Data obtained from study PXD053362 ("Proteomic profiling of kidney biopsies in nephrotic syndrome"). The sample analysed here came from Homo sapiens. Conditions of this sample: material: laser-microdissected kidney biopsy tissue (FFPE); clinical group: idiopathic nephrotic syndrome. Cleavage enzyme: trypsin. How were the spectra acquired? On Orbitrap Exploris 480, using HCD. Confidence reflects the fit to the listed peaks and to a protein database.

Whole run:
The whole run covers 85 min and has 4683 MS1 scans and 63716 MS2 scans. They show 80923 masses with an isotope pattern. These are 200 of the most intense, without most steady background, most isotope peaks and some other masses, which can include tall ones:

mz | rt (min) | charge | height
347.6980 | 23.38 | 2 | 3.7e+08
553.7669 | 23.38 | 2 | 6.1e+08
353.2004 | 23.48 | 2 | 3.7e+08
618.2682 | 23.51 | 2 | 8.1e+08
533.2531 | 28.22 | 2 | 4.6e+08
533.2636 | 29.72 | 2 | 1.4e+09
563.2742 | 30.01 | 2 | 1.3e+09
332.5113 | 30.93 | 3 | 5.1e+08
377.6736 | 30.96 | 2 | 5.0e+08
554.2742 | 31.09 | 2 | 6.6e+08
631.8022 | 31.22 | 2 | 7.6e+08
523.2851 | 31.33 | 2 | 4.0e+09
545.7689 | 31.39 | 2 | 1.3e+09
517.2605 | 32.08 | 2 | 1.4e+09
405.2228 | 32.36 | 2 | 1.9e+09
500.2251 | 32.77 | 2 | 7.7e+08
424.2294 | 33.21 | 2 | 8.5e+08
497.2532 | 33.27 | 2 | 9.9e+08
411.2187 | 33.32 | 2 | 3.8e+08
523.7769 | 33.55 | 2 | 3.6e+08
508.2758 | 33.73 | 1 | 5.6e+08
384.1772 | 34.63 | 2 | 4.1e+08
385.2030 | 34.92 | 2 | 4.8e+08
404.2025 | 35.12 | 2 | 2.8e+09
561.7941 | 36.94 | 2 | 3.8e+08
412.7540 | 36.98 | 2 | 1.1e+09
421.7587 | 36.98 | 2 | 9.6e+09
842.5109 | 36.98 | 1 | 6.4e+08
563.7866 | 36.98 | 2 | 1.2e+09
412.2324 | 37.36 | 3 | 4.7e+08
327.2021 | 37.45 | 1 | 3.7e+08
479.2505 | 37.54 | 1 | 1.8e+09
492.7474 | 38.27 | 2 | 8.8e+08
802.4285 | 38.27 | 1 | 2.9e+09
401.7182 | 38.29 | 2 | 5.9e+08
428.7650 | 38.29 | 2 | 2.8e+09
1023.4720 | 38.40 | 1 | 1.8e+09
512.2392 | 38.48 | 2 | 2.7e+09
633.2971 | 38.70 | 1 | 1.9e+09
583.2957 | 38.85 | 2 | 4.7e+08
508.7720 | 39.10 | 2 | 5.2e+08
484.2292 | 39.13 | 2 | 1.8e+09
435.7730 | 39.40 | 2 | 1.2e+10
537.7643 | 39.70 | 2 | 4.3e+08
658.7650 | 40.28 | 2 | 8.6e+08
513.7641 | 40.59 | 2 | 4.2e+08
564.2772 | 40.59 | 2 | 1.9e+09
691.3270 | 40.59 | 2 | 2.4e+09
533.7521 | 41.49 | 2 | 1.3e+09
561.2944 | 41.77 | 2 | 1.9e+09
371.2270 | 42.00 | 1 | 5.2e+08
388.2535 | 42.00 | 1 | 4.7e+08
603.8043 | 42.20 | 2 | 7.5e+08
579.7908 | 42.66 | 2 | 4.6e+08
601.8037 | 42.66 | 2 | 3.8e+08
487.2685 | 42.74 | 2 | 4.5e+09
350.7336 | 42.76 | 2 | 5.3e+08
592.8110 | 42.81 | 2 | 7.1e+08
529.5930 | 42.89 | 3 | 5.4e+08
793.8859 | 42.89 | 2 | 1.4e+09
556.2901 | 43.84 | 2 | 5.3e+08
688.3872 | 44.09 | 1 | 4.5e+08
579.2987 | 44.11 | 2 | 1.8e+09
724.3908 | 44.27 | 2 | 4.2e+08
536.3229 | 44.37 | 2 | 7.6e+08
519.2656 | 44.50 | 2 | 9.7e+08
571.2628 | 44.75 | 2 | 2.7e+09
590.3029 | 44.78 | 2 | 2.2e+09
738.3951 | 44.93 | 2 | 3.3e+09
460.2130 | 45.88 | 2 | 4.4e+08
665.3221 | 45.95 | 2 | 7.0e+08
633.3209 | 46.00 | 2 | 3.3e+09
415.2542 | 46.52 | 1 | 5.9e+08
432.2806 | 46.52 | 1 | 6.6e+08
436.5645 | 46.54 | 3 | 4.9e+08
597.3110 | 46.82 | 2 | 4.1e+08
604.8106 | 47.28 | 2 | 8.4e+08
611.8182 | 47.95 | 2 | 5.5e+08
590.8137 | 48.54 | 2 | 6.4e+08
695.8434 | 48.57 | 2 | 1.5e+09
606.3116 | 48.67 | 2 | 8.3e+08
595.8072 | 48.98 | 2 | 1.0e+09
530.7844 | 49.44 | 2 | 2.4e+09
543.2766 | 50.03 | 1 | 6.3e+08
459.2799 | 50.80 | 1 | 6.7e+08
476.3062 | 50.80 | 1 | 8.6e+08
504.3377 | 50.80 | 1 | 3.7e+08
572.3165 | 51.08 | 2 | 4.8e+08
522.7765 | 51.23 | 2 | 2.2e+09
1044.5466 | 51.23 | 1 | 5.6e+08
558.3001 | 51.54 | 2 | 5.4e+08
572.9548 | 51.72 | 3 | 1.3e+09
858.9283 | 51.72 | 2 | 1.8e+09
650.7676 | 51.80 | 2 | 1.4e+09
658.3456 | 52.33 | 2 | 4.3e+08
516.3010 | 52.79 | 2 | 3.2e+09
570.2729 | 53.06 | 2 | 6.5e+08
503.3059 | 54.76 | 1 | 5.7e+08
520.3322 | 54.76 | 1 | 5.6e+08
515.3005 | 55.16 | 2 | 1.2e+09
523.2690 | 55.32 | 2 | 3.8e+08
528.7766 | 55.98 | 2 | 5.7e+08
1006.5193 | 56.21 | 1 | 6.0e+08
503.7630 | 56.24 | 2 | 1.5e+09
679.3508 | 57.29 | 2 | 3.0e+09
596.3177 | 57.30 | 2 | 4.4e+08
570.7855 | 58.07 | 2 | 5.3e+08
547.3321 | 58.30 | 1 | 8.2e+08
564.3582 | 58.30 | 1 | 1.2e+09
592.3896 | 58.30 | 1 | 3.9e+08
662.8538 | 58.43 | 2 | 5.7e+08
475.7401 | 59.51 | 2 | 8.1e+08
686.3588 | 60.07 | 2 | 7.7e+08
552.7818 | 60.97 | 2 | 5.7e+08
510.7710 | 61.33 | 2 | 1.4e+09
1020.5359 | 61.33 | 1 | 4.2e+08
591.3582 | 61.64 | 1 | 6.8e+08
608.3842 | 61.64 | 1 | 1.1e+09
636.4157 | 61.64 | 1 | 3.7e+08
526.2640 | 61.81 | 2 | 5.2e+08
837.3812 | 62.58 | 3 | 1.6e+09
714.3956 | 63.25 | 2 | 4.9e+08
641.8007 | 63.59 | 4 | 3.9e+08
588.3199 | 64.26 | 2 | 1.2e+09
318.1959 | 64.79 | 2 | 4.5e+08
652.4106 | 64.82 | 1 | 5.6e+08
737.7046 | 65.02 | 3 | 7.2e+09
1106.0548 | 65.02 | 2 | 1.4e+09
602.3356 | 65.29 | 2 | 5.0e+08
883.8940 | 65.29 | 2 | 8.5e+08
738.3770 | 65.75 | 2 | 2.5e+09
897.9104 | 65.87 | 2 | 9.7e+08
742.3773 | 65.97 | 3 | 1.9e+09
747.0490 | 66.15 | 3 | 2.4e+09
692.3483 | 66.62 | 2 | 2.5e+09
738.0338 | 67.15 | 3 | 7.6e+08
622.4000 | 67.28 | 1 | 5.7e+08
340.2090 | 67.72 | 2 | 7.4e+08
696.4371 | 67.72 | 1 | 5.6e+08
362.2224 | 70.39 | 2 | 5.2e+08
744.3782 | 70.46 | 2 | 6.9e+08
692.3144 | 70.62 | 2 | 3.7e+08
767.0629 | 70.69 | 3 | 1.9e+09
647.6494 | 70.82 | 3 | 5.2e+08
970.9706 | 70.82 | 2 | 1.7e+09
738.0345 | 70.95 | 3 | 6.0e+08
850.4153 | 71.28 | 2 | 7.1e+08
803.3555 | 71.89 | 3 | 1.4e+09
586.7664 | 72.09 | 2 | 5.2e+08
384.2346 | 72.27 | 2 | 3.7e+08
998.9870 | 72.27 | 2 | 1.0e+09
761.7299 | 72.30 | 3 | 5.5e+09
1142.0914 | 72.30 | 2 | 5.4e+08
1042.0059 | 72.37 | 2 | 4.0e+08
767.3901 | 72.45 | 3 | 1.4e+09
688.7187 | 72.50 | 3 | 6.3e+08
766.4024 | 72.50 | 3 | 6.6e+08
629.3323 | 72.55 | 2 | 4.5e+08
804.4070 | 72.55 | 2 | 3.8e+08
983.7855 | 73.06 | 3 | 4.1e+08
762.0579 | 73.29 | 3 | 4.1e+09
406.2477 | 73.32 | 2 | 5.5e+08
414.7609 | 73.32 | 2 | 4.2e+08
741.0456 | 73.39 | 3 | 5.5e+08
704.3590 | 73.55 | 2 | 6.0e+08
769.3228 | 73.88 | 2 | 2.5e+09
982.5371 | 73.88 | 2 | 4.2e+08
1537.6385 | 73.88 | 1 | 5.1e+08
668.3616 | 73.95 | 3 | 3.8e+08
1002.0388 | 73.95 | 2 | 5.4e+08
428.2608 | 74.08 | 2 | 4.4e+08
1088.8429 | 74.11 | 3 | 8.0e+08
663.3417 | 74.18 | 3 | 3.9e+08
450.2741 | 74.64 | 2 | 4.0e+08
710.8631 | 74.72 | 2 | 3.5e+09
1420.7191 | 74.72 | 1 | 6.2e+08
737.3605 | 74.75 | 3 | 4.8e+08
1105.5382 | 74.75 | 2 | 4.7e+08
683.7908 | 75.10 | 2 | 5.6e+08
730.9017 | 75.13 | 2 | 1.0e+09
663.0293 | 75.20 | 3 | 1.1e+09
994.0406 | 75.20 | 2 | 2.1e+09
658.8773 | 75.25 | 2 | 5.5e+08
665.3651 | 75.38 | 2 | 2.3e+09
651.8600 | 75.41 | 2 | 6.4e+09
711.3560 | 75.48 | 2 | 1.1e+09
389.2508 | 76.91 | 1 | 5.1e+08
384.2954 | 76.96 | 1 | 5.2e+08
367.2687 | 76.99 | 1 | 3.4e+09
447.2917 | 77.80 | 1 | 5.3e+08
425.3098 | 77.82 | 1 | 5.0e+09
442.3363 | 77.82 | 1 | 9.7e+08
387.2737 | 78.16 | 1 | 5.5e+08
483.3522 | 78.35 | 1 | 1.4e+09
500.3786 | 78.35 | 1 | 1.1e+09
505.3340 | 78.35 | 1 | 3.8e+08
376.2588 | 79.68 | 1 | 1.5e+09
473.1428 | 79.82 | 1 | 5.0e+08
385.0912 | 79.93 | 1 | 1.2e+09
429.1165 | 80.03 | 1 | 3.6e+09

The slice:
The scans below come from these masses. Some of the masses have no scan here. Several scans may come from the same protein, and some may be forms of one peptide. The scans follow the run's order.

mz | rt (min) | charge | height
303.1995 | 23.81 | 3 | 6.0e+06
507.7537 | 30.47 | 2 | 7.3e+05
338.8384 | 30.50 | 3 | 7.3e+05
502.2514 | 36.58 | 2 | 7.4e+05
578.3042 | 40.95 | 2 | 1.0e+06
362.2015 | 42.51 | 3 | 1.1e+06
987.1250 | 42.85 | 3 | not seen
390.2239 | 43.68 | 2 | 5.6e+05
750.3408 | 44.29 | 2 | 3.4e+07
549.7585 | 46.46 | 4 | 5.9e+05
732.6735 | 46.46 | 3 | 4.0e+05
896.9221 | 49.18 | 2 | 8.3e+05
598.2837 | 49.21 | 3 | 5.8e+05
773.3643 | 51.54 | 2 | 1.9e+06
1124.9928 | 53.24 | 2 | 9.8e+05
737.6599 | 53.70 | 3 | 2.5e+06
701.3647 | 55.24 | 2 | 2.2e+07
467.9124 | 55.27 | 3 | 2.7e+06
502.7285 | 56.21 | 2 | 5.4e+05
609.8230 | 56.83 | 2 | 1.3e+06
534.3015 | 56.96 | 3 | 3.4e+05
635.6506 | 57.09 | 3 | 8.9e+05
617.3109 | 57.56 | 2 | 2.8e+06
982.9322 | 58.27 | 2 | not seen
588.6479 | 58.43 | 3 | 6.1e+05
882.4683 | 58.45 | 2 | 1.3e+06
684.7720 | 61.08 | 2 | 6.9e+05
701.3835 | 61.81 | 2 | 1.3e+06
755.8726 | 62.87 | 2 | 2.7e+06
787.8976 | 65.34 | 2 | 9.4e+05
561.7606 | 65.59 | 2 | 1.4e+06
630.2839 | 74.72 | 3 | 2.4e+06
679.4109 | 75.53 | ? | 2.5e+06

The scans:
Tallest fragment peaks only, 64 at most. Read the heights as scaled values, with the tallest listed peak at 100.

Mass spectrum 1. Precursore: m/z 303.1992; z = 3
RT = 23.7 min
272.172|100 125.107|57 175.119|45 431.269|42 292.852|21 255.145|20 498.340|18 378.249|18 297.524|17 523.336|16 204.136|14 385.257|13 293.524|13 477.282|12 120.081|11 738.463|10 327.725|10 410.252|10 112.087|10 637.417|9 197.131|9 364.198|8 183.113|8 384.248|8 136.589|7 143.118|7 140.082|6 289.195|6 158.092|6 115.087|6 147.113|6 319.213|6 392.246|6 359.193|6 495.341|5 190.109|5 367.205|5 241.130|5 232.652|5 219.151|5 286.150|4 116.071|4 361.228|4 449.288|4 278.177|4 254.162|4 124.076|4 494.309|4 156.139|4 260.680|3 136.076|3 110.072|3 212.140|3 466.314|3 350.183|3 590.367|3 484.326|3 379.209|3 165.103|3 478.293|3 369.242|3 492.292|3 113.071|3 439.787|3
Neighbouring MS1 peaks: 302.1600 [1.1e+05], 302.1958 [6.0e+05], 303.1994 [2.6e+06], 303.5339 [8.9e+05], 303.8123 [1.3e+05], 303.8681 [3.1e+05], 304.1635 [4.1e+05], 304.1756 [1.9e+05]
Ions assigned:
112.087 → imm(R-NH3)
136.589 → y2++
158.092 → y1-NH3
165.103 → y3++
175.119 → y1
254.162 → b2
255.145 → y2-NH3
272.172 → y2
297.524 → prec-NH3+++
449.288 → b4-NH3
466.314 → b4
ID: RPVLLGPR (75%)
Protein: Rhophilin-1 (RHPN1, Q8TCX5), if the peptide is right

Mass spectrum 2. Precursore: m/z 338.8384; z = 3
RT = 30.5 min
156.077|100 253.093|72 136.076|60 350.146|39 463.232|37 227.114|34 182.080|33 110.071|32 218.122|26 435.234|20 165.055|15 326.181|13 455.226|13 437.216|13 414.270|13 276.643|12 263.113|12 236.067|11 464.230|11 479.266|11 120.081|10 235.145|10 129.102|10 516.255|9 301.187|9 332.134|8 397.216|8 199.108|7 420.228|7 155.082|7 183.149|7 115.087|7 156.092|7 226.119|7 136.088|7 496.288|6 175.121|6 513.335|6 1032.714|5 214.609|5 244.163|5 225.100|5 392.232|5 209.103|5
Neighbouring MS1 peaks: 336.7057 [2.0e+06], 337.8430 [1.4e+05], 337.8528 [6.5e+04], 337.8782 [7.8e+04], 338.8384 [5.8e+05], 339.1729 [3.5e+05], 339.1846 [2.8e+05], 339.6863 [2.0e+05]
Ions assigned:
110.071 → imm(H)
156.077 → y1
209.103 → y2-H2O
225.100 → a2
227.114 → y2
253.093 → b2
276.643 → y5++
326.181 → y3
332.134 → b3-H2O
350.146 → b3
435.234 → a4
437.216 → y4-H2O
455.226 → y4
463.232 → b4
ID: DHPLPEVAH (99%)
Protein: Cytochrome c oxidase subunit 4 isoform 1, mitochondrial (COX4I1, P13073)

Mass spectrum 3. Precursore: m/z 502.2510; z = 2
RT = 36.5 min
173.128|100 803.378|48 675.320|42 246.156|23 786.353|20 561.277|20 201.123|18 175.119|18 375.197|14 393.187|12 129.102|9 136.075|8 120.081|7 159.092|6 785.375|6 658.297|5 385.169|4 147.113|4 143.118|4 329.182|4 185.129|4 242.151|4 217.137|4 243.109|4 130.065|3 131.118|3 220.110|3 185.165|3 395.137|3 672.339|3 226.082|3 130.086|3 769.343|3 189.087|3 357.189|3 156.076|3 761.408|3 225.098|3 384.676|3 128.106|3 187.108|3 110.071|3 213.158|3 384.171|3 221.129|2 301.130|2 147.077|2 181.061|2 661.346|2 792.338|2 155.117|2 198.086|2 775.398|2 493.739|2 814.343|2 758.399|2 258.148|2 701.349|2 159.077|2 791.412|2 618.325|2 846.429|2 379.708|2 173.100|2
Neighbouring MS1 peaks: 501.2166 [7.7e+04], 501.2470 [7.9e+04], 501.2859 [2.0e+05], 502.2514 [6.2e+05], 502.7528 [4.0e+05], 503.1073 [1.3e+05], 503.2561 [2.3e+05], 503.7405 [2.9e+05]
Ions assigned:
159.092 → imm(W)
173.128 → a2
175.119 → y1
201.123 → b2
242.151 → internal LQ
243.109 → internal QN
246.156 → y2
301.130 → internal NW
329.182 → b3
357.189 → y3-H2O
375.197 → y3
393.187 → y6-H2O++
493.739 → prec-NH3++
561.277 → y4
658.297 → y5-NH3
675.320 → y5
785.375 → y6-H2O
786.353 → y6-NH3
803.378 → y6
ID: SLQNWEAR (99%)
Protein: Glutathione synthetase (GSS, P48637)

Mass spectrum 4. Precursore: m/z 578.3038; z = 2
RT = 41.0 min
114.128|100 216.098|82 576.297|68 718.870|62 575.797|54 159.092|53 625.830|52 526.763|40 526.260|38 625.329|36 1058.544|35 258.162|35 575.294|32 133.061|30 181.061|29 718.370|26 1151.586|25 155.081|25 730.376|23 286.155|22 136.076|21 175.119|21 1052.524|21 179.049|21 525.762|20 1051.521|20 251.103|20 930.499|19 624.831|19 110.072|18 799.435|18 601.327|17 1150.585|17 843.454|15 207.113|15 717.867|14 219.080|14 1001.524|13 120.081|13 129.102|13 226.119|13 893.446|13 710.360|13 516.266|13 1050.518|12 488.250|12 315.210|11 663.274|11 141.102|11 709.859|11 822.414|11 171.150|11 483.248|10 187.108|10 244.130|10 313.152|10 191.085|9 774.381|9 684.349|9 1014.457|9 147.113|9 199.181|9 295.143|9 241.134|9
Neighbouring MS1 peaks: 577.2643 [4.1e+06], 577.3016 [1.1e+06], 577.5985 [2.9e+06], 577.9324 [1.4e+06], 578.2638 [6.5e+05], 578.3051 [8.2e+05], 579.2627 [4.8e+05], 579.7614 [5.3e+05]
Ions assigned:
155.081 → b2
175.119 → y1
226.119 → b3
286.155 → y2-H2O
295.143 → b4-H2O
313.152 → b4
488.250 → y4
601.327 → y5
730.376 → y6
843.454 → y7
930.499 → y8
1001.524 → y9
1058.544 → y10
ID: PGASLELSPER (99%)
Protein: Hydroxyproline dehydrogenase (PRODH2, Q9UF12)

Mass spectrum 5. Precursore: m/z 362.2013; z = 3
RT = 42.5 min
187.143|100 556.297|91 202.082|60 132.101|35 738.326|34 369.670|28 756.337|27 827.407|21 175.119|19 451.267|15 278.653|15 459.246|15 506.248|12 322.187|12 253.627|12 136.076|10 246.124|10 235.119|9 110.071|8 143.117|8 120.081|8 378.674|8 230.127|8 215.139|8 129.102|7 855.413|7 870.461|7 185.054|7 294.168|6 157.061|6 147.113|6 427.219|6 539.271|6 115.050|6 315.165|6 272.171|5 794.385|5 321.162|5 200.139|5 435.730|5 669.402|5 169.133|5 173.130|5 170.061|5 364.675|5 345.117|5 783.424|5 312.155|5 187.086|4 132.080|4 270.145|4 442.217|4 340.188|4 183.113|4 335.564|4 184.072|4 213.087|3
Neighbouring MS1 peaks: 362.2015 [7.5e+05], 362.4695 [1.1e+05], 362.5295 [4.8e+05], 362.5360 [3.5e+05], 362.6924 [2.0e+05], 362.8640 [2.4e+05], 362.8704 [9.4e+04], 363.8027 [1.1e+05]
Ions assigned:
110.071 → imm(H)
120.081 → imm(F)
175.119 → y1
184.072 → internal SN-H2O
187.143 → a2
202.082 → internal SN
215.139 → b2
230.127 → y3++
235.119 → internal PH
278.653 → y4++
315.165 → internal LSN
322.187 → y2
427.219 → y7-NH3++
435.730 → y7++
442.217 → y3-NH3
459.246 → y3
539.271 → y4-NH3
556.297 → y4
783.424 → y6
870.461 → y7
ID: TLSNLPHFR (99%)
Protein: 2-oxoadipate dehydrogenase complex component E1 (DHTKD1, Q96HY7)

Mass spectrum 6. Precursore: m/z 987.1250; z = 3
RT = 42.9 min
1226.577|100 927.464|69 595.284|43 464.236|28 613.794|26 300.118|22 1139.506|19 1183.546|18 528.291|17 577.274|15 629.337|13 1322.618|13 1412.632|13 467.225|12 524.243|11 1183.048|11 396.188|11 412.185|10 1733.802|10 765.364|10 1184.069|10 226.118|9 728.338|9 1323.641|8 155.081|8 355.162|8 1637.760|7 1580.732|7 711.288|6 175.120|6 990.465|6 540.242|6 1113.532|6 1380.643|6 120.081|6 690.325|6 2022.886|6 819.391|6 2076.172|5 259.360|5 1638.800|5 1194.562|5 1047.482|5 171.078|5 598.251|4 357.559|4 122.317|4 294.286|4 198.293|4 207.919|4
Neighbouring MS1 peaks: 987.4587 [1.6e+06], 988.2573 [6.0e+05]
Ions assigned:
120.081 → imm(F)
155.081 → b2
171.078 → internal P[+15.9949]G
175.120 → y1
226.118 → internal PQ
300.118 → internal GEP[+15.9949]
355.162 → internal PAGE
396.188 → b5
464.236 → y10++
467.225 → b6
524.243 → b7
528.291 → y6
577.274 → b8-H2O
595.284 → b8
598.251 → internal P[+15.9949]GEP[+15.9949]GQ
613.794 → y13++
629.337 → y7
690.325 → b9-H2O
765.364 → b10
819.391 → y18++
927.464 → y10
990.465 → b12
1047.482 → b13
1113.532 → y12
1183.048 → y25++
1183.546 → y25++ 13C
1194.562 → b14
1226.577 → y13
1322.618 → b15
1412.632 → y15
1580.732 → y17
1637.760 → y18
1733.802 → b20
ID: GPP[+15.9949]GAAGAP[+15.9949]GPQGFQGPAGEP[+15.9949]GEP[+15.9949]GQTGPAGAR (65%)
Protein: Collagen alpha-2(I) chain (COL1A2, P08123), if the peptide is right

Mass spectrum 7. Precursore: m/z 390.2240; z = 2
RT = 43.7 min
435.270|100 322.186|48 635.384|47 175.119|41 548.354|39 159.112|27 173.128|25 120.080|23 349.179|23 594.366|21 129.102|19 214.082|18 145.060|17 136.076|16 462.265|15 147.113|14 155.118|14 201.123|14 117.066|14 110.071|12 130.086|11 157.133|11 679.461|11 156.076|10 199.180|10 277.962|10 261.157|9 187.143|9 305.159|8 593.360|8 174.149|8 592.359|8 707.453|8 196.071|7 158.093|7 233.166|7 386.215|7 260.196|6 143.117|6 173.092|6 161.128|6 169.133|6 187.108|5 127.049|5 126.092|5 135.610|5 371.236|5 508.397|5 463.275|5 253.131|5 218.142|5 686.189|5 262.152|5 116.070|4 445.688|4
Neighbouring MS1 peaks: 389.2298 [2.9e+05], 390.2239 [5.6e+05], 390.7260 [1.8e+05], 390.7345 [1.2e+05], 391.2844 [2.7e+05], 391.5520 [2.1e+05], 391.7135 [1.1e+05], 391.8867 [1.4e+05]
Ions assigned:
117.066 → a2
120.080 → imm(F)
127.049 → b2-H2O
145.060 → b2
158.093 → y1-NH3
173.128 → internal SL-CO
175.119 → y1
201.123 → internal SL
214.082 → b3-H2O
233.166 → internal LF-CO
261.157 → internal LF
305.159 → y2-NH3
322.186 → y2
435.270 → y3
548.354 → y4
635.384 → y5
ID: SGSLLFR (70%); alternatively GSSLLFR (5%); alternatively GSSLIFR (5%)

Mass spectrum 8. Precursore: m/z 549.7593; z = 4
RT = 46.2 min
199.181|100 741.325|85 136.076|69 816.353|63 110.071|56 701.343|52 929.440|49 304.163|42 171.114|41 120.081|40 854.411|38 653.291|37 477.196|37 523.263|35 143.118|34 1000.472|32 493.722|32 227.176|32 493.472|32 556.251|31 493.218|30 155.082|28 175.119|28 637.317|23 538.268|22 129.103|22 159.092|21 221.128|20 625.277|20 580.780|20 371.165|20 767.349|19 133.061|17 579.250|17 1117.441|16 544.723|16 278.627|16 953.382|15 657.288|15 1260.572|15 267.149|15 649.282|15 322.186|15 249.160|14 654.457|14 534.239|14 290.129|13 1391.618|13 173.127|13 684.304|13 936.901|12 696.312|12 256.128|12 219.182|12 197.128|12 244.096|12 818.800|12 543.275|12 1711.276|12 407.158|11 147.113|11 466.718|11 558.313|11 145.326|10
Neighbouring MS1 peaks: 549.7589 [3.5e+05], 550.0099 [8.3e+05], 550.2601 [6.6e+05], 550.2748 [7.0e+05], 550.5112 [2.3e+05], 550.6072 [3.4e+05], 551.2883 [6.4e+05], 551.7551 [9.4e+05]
Ions assigned:
110.071 → imm(H)
136.076 → imm(Y)
175.119 → y1
199.181 → a2
227.176 → b2
256.128 → internal PGT
278.627 → y4++
304.163 → y2
371.165 → y6++
407.158 → internal NEY
493.218 → y17++++
493.472 → y17++++ 13C
493.722 → y17++++ 13C2
556.251 → y4
579.250 → internal PGTDAH
657.288 → y17+++
684.304 → y5
696.312 → y11++
741.325 → y6
854.411 → y7
936.901 → y16++
1260.572 → y10
1391.618 → y11
ID: IIPGTDAHMNEYIGQHDER (99%)
Protein: Xaa-Pro aminopeptidase 2 (XPNPEP2, O43895)

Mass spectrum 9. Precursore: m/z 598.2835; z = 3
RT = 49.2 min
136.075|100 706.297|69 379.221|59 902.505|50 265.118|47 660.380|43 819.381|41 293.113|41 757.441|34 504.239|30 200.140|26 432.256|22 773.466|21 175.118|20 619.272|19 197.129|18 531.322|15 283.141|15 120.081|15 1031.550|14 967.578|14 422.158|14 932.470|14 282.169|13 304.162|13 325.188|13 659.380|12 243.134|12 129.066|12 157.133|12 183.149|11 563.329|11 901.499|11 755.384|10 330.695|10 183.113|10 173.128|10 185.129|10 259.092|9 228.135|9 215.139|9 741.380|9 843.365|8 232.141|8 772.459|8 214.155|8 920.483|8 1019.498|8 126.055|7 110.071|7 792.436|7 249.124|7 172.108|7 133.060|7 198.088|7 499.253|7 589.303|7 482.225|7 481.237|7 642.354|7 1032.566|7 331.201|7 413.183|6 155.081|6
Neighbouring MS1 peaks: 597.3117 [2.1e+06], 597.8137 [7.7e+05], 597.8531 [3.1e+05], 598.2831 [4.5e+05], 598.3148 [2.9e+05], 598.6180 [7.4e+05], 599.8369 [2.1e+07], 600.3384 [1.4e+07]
Ions assigned:
175.118 → y1
214.155 → a2
304.162 → y2
481.237 → b4-H2O
482.225 → b4-NH3
499.253 → b4
504.239 → y4
619.272 → y5
706.297 → y6
819.381 → y7
843.365 → b7-H2O
932.470 → y8
1019.498 → y9
ID: QIEQM[+15.9949]QSLISDAEER (99%)
Protein: Keratin, type II cytoskeletal 1b (KRT77, Q7Z794) (or a close relative), a common contaminant
Probably co-isolated: YEELQVTVGR (2+, m/z 597.31): y2 232.141, b2 293.113, b3 422.158, y4 432.256, y5 531.322, y6 659.380

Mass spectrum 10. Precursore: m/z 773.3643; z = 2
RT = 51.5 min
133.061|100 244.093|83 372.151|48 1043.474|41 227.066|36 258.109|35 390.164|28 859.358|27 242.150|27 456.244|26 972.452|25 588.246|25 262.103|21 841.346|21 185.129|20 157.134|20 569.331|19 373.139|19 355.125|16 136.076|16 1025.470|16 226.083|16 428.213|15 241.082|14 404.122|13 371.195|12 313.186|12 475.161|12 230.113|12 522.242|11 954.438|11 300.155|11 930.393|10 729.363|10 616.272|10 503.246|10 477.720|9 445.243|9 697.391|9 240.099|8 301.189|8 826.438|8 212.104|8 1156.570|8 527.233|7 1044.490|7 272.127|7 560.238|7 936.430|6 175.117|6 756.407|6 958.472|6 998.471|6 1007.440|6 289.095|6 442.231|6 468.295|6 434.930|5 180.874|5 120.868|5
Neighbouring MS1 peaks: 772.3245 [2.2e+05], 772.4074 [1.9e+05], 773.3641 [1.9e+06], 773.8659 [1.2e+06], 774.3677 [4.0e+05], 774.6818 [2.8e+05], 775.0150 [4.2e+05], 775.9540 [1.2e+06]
Ions assigned:
133.061 → y1
157.134 → a2
185.129 → b2
230.113 → internal QE-CO
240.099 → internal QE-H2O
242.150 → internal IQ
244.093 → y2-H2O
258.109 → internal QE
262.103 → y2
272.127 → internal PSS
289.095 → internal QC[+57.0215]
300.155 → b3
313.186 → internal AIQ
371.195 → internal IQE
372.151 → y3-H2O
373.139 → y3-NH3
390.164 → y3
404.122 → internal DQC[+57.0215]
428.213 → b4
442.231 → internal AIQE
456.244 → internal PSSLA
475.161 → internal ADQC[+57.0215]
503.246 → y4
569.331 → internal PSSLAI
588.246 → b5
841.346 → b8-H2O
859.358 → b8
954.438 → b9-H2O
958.472 → y9
972.452 → b9
1025.470 → b10-H2O
1043.474 → b10
1156.570 → b11
ID: IADQC[+57.0215]PSSLAIQEN (99%)
Protein: Fructose-bisphosphate aldolase B (ALDOB, P05062)

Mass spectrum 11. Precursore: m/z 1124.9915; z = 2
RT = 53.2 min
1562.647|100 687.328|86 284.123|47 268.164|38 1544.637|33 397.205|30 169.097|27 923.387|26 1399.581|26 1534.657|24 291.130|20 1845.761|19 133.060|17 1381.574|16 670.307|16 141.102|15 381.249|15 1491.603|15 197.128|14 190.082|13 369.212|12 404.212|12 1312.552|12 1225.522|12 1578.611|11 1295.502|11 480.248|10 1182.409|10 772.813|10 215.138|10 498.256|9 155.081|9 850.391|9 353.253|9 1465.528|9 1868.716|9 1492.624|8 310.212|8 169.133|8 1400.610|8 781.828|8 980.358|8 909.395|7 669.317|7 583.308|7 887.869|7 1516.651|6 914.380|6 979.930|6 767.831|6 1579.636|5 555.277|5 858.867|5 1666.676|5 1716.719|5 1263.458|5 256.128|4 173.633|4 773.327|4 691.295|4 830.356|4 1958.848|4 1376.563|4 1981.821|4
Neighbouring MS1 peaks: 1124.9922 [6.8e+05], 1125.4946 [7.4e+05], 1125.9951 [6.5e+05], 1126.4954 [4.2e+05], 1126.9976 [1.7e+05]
Ions assigned: -
ID: unknown

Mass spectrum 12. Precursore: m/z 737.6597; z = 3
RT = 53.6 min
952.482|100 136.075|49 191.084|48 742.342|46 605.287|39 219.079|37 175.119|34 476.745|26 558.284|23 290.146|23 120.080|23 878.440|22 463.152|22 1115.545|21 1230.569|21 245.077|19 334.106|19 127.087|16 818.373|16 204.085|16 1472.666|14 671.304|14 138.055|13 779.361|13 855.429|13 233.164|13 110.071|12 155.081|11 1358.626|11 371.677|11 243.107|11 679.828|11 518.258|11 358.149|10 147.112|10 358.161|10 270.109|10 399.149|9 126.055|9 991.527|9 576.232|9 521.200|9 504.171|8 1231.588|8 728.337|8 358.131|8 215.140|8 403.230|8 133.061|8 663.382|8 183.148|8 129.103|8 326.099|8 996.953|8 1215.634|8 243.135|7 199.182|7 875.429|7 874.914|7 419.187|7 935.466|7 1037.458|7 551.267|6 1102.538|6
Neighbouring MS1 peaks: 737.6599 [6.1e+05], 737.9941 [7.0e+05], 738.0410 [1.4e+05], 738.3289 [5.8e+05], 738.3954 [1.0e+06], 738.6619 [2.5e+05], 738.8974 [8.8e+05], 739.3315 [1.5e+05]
Ions assigned:
110.071 → imm(H)
136.075 → imm(Y)
155.081 → b2-CH4SO
175.119 → y1
191.084 → a2
215.140 → internal EL-CO
219.079 → b2
243.107 → internal NQ
243.135 → internal EL
245.077 → internal DE
270.109 → b3-CH4SO
290.146 → y2
334.106 → b3
358.161 → internal DEL
371.677 → y6++
399.149 → b4-CH4SO
419.187 → y3
463.152 → b4
476.745 → y8++
518.258 → y4
521.200 → internal YNQD
576.232 → b5
605.287 → y5
671.304 → y11-NH3++
742.342 → y6
818.373 → y13++
855.429 → y7
874.914 → y14++
952.482 → y8
996.953 → y16++
1115.545 → y9
1230.569 → y10
1358.626 → y11
1472.666 → y12
ID: M[+15.9949]ADELYNQDYPIHSVEDR (99%)
Protein: Glycine amidinotransferase, mitochondrial (GATM, P50440)

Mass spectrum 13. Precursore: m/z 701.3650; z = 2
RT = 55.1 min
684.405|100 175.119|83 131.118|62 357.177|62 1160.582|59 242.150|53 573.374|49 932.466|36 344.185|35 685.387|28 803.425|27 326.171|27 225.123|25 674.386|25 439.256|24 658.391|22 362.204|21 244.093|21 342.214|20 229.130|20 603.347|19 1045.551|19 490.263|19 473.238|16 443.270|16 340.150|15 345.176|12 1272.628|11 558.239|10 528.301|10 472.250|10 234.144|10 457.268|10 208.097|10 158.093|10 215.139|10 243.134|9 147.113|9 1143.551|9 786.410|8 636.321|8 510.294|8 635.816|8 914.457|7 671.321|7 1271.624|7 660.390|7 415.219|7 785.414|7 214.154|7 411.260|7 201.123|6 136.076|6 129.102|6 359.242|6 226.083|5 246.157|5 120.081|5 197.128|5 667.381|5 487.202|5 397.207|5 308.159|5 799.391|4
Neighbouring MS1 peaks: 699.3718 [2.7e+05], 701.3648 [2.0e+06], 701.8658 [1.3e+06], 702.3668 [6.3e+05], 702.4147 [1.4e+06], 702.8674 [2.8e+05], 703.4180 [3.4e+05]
Ions assigned:
129.102 → y1-H2O
147.113 → y1
214.154 → a2
215.139 → internal LE-CO
225.123 → b2-NH3
234.144 → y2
242.150 → b2
243.134 → internal LE
244.093 → internal QD
340.150 → b3-NH3
345.176 → y3-NH3
357.177 → b3
362.204 → y3
472.250 → y4-H2O
473.238 → y4-NH3
487.202 → internal DLEE
490.263 → y4
603.347 → y5
635.816 → y11-H2O++
636.321 → y11-H2O++ 13C
674.386 → y6
785.414 → y7-H2O
799.391 → b7
803.425 → y7
914.457 → y8-H2O
932.466 → y8
1045.551 → y9
1143.551 → y10-NH3
1160.582 → y10
1271.624 → y11-NH3
1272.628 → y11-NH3 13C
ID: LQDLEEALQQSK (99%)
Protein: Keratin, type II cytoskeletal 1b (KRT77, Q7Z794) (or a close relative), a common contaminant

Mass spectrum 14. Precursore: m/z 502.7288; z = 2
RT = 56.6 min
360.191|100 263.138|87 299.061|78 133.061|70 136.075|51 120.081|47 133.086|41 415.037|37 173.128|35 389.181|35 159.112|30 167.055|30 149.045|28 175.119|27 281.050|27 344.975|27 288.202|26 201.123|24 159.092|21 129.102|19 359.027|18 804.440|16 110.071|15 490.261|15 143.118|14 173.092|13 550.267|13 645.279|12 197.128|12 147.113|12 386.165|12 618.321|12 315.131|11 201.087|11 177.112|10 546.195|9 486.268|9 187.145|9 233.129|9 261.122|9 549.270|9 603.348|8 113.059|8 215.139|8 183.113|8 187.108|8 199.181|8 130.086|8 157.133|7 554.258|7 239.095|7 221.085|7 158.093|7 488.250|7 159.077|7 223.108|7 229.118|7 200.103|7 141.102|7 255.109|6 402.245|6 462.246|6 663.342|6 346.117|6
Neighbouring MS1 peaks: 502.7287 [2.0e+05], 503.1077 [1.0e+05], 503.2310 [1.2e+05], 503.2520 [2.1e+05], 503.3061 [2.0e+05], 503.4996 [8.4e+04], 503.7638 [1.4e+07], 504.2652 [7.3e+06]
Ions assigned:
120.081 → imm(F)
173.092 → a2
201.087 → b2
263.138 → y2
315.131 → b3
346.117 → internal NAC[+57.0215]
360.191 → y3
386.165 → b4
546.195 → b5
ID: AENAC[+57.0215]VPPF (99%)
Protein: Glycine amidinotransferase, mitochondrial (GATM, P50440)

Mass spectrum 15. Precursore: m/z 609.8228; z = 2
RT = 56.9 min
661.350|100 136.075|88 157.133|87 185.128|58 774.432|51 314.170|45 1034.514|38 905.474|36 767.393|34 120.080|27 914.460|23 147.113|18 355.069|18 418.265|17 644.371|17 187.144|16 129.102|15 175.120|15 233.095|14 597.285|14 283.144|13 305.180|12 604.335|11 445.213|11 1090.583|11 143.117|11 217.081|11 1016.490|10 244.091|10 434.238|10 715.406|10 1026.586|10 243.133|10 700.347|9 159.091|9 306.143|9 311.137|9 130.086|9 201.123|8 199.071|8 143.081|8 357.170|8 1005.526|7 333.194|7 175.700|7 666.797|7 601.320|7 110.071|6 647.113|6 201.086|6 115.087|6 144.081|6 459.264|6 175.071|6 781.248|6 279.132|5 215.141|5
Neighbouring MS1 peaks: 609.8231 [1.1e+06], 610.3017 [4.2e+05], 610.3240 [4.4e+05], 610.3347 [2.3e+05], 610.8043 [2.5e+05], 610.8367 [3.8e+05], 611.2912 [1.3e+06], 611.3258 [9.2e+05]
Ions assigned: -
ID: none found

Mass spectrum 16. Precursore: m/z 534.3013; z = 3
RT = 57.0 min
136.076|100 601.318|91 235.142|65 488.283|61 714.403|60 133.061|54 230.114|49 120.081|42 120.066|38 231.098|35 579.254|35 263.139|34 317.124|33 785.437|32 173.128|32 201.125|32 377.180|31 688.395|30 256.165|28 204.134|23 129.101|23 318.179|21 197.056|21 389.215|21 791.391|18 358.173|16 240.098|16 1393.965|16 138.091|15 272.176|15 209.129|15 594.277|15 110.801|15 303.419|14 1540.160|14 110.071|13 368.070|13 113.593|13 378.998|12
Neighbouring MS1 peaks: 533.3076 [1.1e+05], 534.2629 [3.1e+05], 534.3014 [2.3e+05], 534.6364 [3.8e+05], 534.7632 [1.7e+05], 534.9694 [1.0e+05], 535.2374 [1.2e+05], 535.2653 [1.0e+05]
Ions assigned:
129.101 → y1-H2O
204.134 → y2
318.179 → y3
389.215 → y4
488.283 → y5
601.318 → b5
688.395 → y7
714.403 → b6
785.437 → b7
ID: KELSE[+14.0157]IAQSIVANGK (40%); alternatively KE[+14.0157]LSEIAQSIVANGK (40%); alternatively K[+14.0157]ELSEIAQSIVANGK (10%)
Same sequence; the site is what is uncertain.
Protein: Fructose-bisphosphate aldolase B (ALDOB, P05062)

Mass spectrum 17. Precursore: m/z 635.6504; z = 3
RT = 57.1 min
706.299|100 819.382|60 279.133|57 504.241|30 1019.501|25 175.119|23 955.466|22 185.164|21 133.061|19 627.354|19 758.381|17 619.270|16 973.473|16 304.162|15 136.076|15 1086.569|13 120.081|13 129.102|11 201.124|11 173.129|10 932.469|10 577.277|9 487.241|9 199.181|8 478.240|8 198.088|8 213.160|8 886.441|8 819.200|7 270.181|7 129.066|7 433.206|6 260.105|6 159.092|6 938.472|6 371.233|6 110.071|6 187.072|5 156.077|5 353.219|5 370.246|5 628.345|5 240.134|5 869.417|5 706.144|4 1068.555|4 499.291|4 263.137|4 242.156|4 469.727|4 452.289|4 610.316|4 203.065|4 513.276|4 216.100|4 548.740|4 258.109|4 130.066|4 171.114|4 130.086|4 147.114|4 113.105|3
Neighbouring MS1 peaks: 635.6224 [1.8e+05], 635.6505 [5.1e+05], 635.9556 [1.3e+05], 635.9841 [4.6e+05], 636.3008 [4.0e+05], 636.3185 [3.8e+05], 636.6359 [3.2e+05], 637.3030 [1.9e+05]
Against scan 9, this peptide measures about 112.10 Da heavier. The peaks in common include scan 9's y1, y2, y4, y5, y6, y7, y8 and y9.
Ions assigned:
173.129 → internal SL-CO
175.119 → y1
187.072 → internal DA
198.088 → internal QS-H2O
201.124 → internal SL
203.065 → internal SD
216.100 → internal QS
240.134 → b2-NH3
258.109 → internal EQ
260.105 → internal QM
304.162 → y2
353.219 → b3-NH3
370.246 → b3
433.206 → y3
478.240 → b8-H2O++
487.241 → b8++
499.291 → b4
504.241 → y4
610.316 → b5-NH3
619.270 → y5
627.354 → b5
706.299 → y6
758.381 → b6
819.382 → y7
869.417 → b7-NH3
886.441 → b7
932.469 → y8
955.466 → b8-H2O
973.473 → b8
1019.501 → y9
1068.555 → b9-H2O
1086.569 → b9
ID: KQIEQMQSLISDAEER (99%)
Protein: Keratin, type II cytoskeletal 1b (KRT77, Q7Z794) (or a close relative), a common contaminant

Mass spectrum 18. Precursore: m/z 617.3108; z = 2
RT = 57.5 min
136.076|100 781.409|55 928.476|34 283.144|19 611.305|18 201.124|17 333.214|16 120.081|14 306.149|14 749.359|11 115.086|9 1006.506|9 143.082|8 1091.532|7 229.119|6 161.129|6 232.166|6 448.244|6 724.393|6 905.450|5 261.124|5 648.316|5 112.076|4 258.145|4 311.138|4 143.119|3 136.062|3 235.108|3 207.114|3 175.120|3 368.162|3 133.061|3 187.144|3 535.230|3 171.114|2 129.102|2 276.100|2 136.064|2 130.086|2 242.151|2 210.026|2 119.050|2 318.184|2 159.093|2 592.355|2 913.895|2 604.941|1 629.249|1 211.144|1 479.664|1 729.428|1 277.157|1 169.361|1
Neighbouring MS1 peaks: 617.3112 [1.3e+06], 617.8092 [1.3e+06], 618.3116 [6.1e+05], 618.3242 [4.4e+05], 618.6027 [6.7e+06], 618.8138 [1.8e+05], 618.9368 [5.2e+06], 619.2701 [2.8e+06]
Ions assigned: -
ID: unknown

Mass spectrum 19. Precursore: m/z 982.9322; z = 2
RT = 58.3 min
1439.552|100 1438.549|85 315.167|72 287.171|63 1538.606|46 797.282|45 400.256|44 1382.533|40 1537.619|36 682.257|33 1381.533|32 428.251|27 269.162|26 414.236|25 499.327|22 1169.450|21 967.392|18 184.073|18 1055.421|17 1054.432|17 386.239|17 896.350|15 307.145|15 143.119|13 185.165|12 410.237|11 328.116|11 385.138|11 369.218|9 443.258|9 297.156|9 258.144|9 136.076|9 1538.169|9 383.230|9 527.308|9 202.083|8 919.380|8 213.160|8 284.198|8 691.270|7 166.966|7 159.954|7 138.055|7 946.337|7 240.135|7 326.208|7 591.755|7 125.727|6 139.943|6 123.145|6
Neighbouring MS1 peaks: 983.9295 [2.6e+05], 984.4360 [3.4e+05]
Ions assigned:
184.073 → b3-H2O
185.165 → internal IV-CO
202.083 → b3
213.160 → internal IV
240.135 → internal SGI-H2O
258.144 → internal SGI
284.198 → internal GII
287.171 → a4
297.156 → b4-H2O
307.145 → y2
315.167 → b4
328.116 → internal PDD
385.138 → internal GPDD
400.256 → a5
410.237 → b5-H2O
428.251 → b5
682.257 → y5
691.270 → y12++
797.282 → y6
896.350 → y7
967.392 → y8
1054.432 → y9
1169.450 → y10
1381.533 → y12
1382.533 → y12 13C
1438.549 → y13
1439.552 → y13 13C
1537.619 → y14
ID: GSGIIVGPDDSAVDMDEC[+57.0215]K (99%)
Protein: Fibrillin-1 (FBN1, P35555)

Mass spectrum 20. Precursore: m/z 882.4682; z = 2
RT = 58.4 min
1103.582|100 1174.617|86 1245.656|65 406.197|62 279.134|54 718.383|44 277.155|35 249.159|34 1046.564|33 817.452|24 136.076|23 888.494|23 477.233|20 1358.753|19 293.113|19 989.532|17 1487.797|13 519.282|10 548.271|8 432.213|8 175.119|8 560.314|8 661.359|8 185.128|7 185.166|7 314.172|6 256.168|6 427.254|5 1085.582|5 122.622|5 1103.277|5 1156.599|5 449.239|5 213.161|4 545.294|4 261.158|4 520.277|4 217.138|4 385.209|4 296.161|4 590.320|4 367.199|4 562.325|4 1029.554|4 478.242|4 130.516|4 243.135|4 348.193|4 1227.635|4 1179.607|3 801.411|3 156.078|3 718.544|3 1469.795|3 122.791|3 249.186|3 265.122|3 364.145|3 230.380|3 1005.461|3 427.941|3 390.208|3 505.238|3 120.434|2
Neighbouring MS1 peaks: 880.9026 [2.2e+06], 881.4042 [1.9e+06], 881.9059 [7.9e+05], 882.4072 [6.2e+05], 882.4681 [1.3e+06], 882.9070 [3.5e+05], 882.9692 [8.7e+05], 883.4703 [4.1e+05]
Ions assigned:
136.076 → imm(Y)
175.119 → y1
185.128 → internal LA
243.135 → internal EL
249.159 → a2
256.168 → internal LAA
277.155 → b2
293.113 → internal YE
296.161 → internal ELA-H2O
314.172 → internal ELA
385.209 → internal ELAA
390.208 → y3
406.197 → b3
477.233 → internal YELA
519.282 → b4
560.314 → y5
562.325 → a5
590.320 → b5
661.359 → b6
718.383 → b7
817.452 → y8
888.494 → y9
989.532 → y10
1046.564 → b11
1085.582 → b12-H2O
1103.582 → b12
1156.599 → y13-H2O
1174.617 → y13
1227.635 → y14-H2O
1245.656 → y14
1358.753 → y15
1469.795 → y16-H2O
1487.797 → y16
ID: IYELAAGGTAVGTGLNTR (99%)
Protein: Fumarate hydratase, mitochondrial (FH, P07954)

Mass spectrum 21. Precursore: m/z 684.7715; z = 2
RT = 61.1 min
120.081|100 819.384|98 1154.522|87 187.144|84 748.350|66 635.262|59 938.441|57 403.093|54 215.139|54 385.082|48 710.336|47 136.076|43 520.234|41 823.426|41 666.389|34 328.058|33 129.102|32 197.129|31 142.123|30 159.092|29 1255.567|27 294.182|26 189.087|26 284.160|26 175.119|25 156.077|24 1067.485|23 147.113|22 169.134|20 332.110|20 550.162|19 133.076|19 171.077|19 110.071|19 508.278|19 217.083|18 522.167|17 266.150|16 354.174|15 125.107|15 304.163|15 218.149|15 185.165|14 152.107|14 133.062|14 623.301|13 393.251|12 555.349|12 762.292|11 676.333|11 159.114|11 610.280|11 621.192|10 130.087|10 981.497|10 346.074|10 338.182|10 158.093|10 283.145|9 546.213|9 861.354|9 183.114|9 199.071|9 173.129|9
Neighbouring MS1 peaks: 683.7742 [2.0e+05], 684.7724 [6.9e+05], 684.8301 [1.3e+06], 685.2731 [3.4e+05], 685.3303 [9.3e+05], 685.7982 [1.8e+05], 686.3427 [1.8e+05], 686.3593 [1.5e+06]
Ions assigned:
120.081 → imm(F)
158.093 → y1-NH3
175.119 → y1
304.163 → y2
328.058 → b3-H2O
332.110 → internal DSE
346.074 → b3
385.082 → b4-H2O
403.093 → b4
520.234 → y4
522.167 → a5
550.162 → b5
621.192 → b6
635.262 → y5
748.350 → y6
819.384 → y7
ID: C[+39.9949]DSGFALDSEER (70%)
Protein: Fibrillin-1 (FBN1, P35555), if the peptide is right

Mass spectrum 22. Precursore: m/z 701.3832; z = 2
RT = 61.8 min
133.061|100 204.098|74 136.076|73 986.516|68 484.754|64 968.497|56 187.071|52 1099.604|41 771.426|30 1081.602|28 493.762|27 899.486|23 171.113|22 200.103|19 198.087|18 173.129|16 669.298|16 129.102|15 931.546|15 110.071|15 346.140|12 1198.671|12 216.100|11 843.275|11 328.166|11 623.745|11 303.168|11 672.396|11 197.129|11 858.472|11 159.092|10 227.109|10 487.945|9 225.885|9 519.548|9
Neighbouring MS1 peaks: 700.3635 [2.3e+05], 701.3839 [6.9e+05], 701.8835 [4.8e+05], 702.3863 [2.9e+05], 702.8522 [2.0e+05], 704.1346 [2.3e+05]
Ions assigned:
133.061 → y1
171.113 → internal VA
187.071 → y2-NH3
198.087 → internal QS-H2O
200.103 → internal AQ
204.098 → y2
216.100 → internal QS
303.168 → y3
484.754 → b9-H2O++
493.762 → b9++
771.426 → b7
899.486 → b8
986.516 → b9
1099.604 → b10
1198.671 → b11
ID: KELSEIAQSIVAN (99%)
Protein: Fructose-bisphosphate aldolase B (ALDOB, P05062)

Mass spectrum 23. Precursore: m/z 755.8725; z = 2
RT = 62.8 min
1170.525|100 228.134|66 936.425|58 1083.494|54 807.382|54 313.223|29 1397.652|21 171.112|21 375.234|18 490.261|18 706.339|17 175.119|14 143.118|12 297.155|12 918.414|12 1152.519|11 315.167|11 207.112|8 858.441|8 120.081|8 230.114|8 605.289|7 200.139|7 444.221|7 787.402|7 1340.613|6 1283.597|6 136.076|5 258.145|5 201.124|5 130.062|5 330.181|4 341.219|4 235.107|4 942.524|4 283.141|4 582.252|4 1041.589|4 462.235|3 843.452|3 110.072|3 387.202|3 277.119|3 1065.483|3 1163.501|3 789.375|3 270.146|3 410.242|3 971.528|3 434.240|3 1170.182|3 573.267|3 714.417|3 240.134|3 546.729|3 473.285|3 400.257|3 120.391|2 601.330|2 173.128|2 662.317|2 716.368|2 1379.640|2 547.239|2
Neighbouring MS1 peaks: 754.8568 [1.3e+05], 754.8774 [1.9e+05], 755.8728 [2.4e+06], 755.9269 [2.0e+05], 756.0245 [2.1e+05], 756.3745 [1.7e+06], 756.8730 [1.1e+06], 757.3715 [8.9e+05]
Ions assigned:
120.081 → imm(F)
143.118 → a2
171.112 → b2
173.128 → internal LS-CO
175.119 → y1
200.139 → a3
201.124 → internal LS
207.112 → internal SF-CO
228.134 → b3
235.107 → internal SF
240.134 → internal GLS-H2O
258.145 → internal GLS
277.119 → internal FE
313.223 → a4
315.167 → internal GGLS
341.219 → b4
375.234 → y3
410.242 → b5-H2O
490.261 → y4
605.289 → y5
706.339 → y6
787.402 → b8-H2O
789.375 → y7-H2O
807.382 → y7
918.414 → y8-H2O
936.425 → y8
1065.483 → y9-H2O
1083.494 → y9
1152.519 → y10-H2O
1170.525 → y10
1283.597 → y11
1379.640 → y13-H2O
1397.652 → y13
ID: IGGLSFETTDDSLR (99%)
Protein: Heterogeneous nuclear ribonucleoprotein A3 (HNRNPA3, P51991)

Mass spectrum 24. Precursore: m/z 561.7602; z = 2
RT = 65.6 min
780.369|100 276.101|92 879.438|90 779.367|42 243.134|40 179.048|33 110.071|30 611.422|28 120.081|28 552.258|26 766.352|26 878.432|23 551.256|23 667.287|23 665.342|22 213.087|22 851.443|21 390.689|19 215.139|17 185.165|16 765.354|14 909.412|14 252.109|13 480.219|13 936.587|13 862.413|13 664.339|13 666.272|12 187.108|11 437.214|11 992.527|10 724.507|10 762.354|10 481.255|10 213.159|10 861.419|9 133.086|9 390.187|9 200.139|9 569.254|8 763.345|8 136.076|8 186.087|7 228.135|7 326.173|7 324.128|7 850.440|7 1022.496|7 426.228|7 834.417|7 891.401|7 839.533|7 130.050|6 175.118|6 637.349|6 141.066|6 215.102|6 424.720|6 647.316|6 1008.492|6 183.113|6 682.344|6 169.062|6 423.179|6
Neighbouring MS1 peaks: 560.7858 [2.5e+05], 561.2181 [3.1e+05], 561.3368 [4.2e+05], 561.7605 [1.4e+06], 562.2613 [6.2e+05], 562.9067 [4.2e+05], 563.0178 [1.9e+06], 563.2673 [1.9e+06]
Ions assigned:
120.081 → imm(F)
179.048 → y1
200.139 → a2
228.135 → b2
276.101 → y2
569.254 → b5-H2O
682.344 → b6-H2O
766.352 → y6
ID: QVETELFPC[+57.0215] (95%)
Protein: Aldo-keto reductase family 7 member A3 (AKR7A3, O95154) (or a close relative)

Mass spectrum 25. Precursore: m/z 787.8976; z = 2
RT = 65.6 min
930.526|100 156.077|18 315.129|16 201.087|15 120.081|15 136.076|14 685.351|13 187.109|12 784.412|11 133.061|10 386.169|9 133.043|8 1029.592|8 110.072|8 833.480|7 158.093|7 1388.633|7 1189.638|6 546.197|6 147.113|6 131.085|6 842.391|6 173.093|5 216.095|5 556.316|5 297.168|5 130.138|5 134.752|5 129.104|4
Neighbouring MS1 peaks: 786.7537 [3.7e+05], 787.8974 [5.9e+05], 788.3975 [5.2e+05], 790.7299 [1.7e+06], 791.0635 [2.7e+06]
Compared with scan 14, the neutral mass is about 570.34 Da heavier. The peaks in common include that scan's b2, b3, b4 and b5. Shifted by that mass: that scan's y2 to 833.480 (y7 here), y3 to 930.526 (y8 here).
Ions assigned:
120.081 → imm(F)
129.104 → y1-H2O
133.043 → imm(C(cam))
147.113 → y1
173.093 → a2
201.087 → b2
315.129 → b3
386.169 → b4
546.197 → b5
556.316 → internal PPFTI
685.351 → internal PPFTIE
833.480 → y7
930.526 → y8
1029.592 → y9
1189.638 → y10
ID: AENAC[+57.0215]VPPFTIEVK (99%)
Protein: Glycine amidinotransferase, mitochondrial (GATM, P50440)

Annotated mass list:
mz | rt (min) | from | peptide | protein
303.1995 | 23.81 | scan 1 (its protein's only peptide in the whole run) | RPVLLGPR (uncertain) | RHPN1, if the peptide is right (rests on one peptide)
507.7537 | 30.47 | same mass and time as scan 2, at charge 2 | DHPLPEVAH | COX4I1
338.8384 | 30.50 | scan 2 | DHPLPEVAH | COX4I1
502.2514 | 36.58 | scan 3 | SLQNWEAR | GSS
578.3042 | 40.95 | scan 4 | PGASLELSPER | PRODH2
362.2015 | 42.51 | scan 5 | TLSNLPHFR | DHTKD1
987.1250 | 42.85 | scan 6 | GPP[+15.9949]GAAGAP[+15.9949]GPQGFQGPAGEP[+15.9949]GEP[+15.9949]GQTGPAGAR (uncertain) | COL1A2, if the peptide is right
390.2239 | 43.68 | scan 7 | SGSLLFR (uncertain) | -
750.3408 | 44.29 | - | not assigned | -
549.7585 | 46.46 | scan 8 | IIPGTDAHMNEYIGQHDER | XPNPEP2
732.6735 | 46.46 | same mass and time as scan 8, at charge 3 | IIPGTDAHMNEYIGQHDER | XPNPEP2
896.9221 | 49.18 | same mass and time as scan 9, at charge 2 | QIEQM[+15.9949]QSLISDAEER | KRT77 (or a close relative), a contaminant
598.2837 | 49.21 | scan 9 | QIEQM[+15.9949]QSLISDAEER | KRT77 (or a close relative), a contaminant
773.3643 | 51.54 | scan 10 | IADQC[+57.0215]PSSLAIQEN | ALDOB
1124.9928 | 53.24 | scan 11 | not assigned | -
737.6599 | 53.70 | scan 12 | M[+15.9949]ADELYNQDYPIHSVEDR | GATM
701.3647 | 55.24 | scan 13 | LQDLEEALQQSK | KRT77 (or a close relative), a contaminant
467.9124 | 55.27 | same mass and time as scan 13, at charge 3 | LQDLEEALQQSK | KRT77 (or a close relative), a contaminant
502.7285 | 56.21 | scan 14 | AENAC[+57.0215]VPPF | GATM
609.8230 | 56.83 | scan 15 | not assigned | -
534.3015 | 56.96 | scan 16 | KELSE[+14.0157]IAQSIVANGK (site uncertain) | ALDOB
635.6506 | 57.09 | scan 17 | KQIEQMQSLISDAEER | KRT77 (or a close relative), a contaminant
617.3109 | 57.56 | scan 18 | not assigned | -
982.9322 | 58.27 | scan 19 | GSGIIVGPDDSAVDMDEC[+57.0215]K | FBN1
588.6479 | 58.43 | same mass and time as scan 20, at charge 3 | IYELAAGGTAVGTGLNTR | FH
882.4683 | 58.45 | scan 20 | IYELAAGGTAVGTGLNTR | FH
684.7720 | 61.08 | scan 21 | C[+39.9949]DSGFALDSEER (uncertain) | FBN1, if the peptide is right
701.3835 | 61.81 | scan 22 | KELSEIAQSIVAN | ALDOB
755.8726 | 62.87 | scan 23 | IGGLSFETTDDSLR | HNRNPA3
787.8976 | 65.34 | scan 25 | AENAC[+57.0215]VPPFTIEVK | GATM
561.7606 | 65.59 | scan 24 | QVETELFPC[+57.0215] | AKR7A3 (or a close relative)
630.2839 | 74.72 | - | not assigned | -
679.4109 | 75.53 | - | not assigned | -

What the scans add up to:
- Scans 9, 13 and 17: 3 peptides of Keratin, type II cytoskeletal 1b (KRT77, Q7Z794), a common contaminant. These scans cover residues 401-416 and 428-439 of its 578 residues.
- Scans 10, 16 and 22: 3 peptides of Fructose-bisphosphate aldolase B (ALDOB, P05062). These scans cover residues 14-28 and 154-167 of its 364 residues.
- Scans 12, 14 and 25: 3 peptides of Glycine amidinotransferase, mitochondrial (GATM, P50440). These scans cover residues 83-96 and 218-235 of its 423 residues.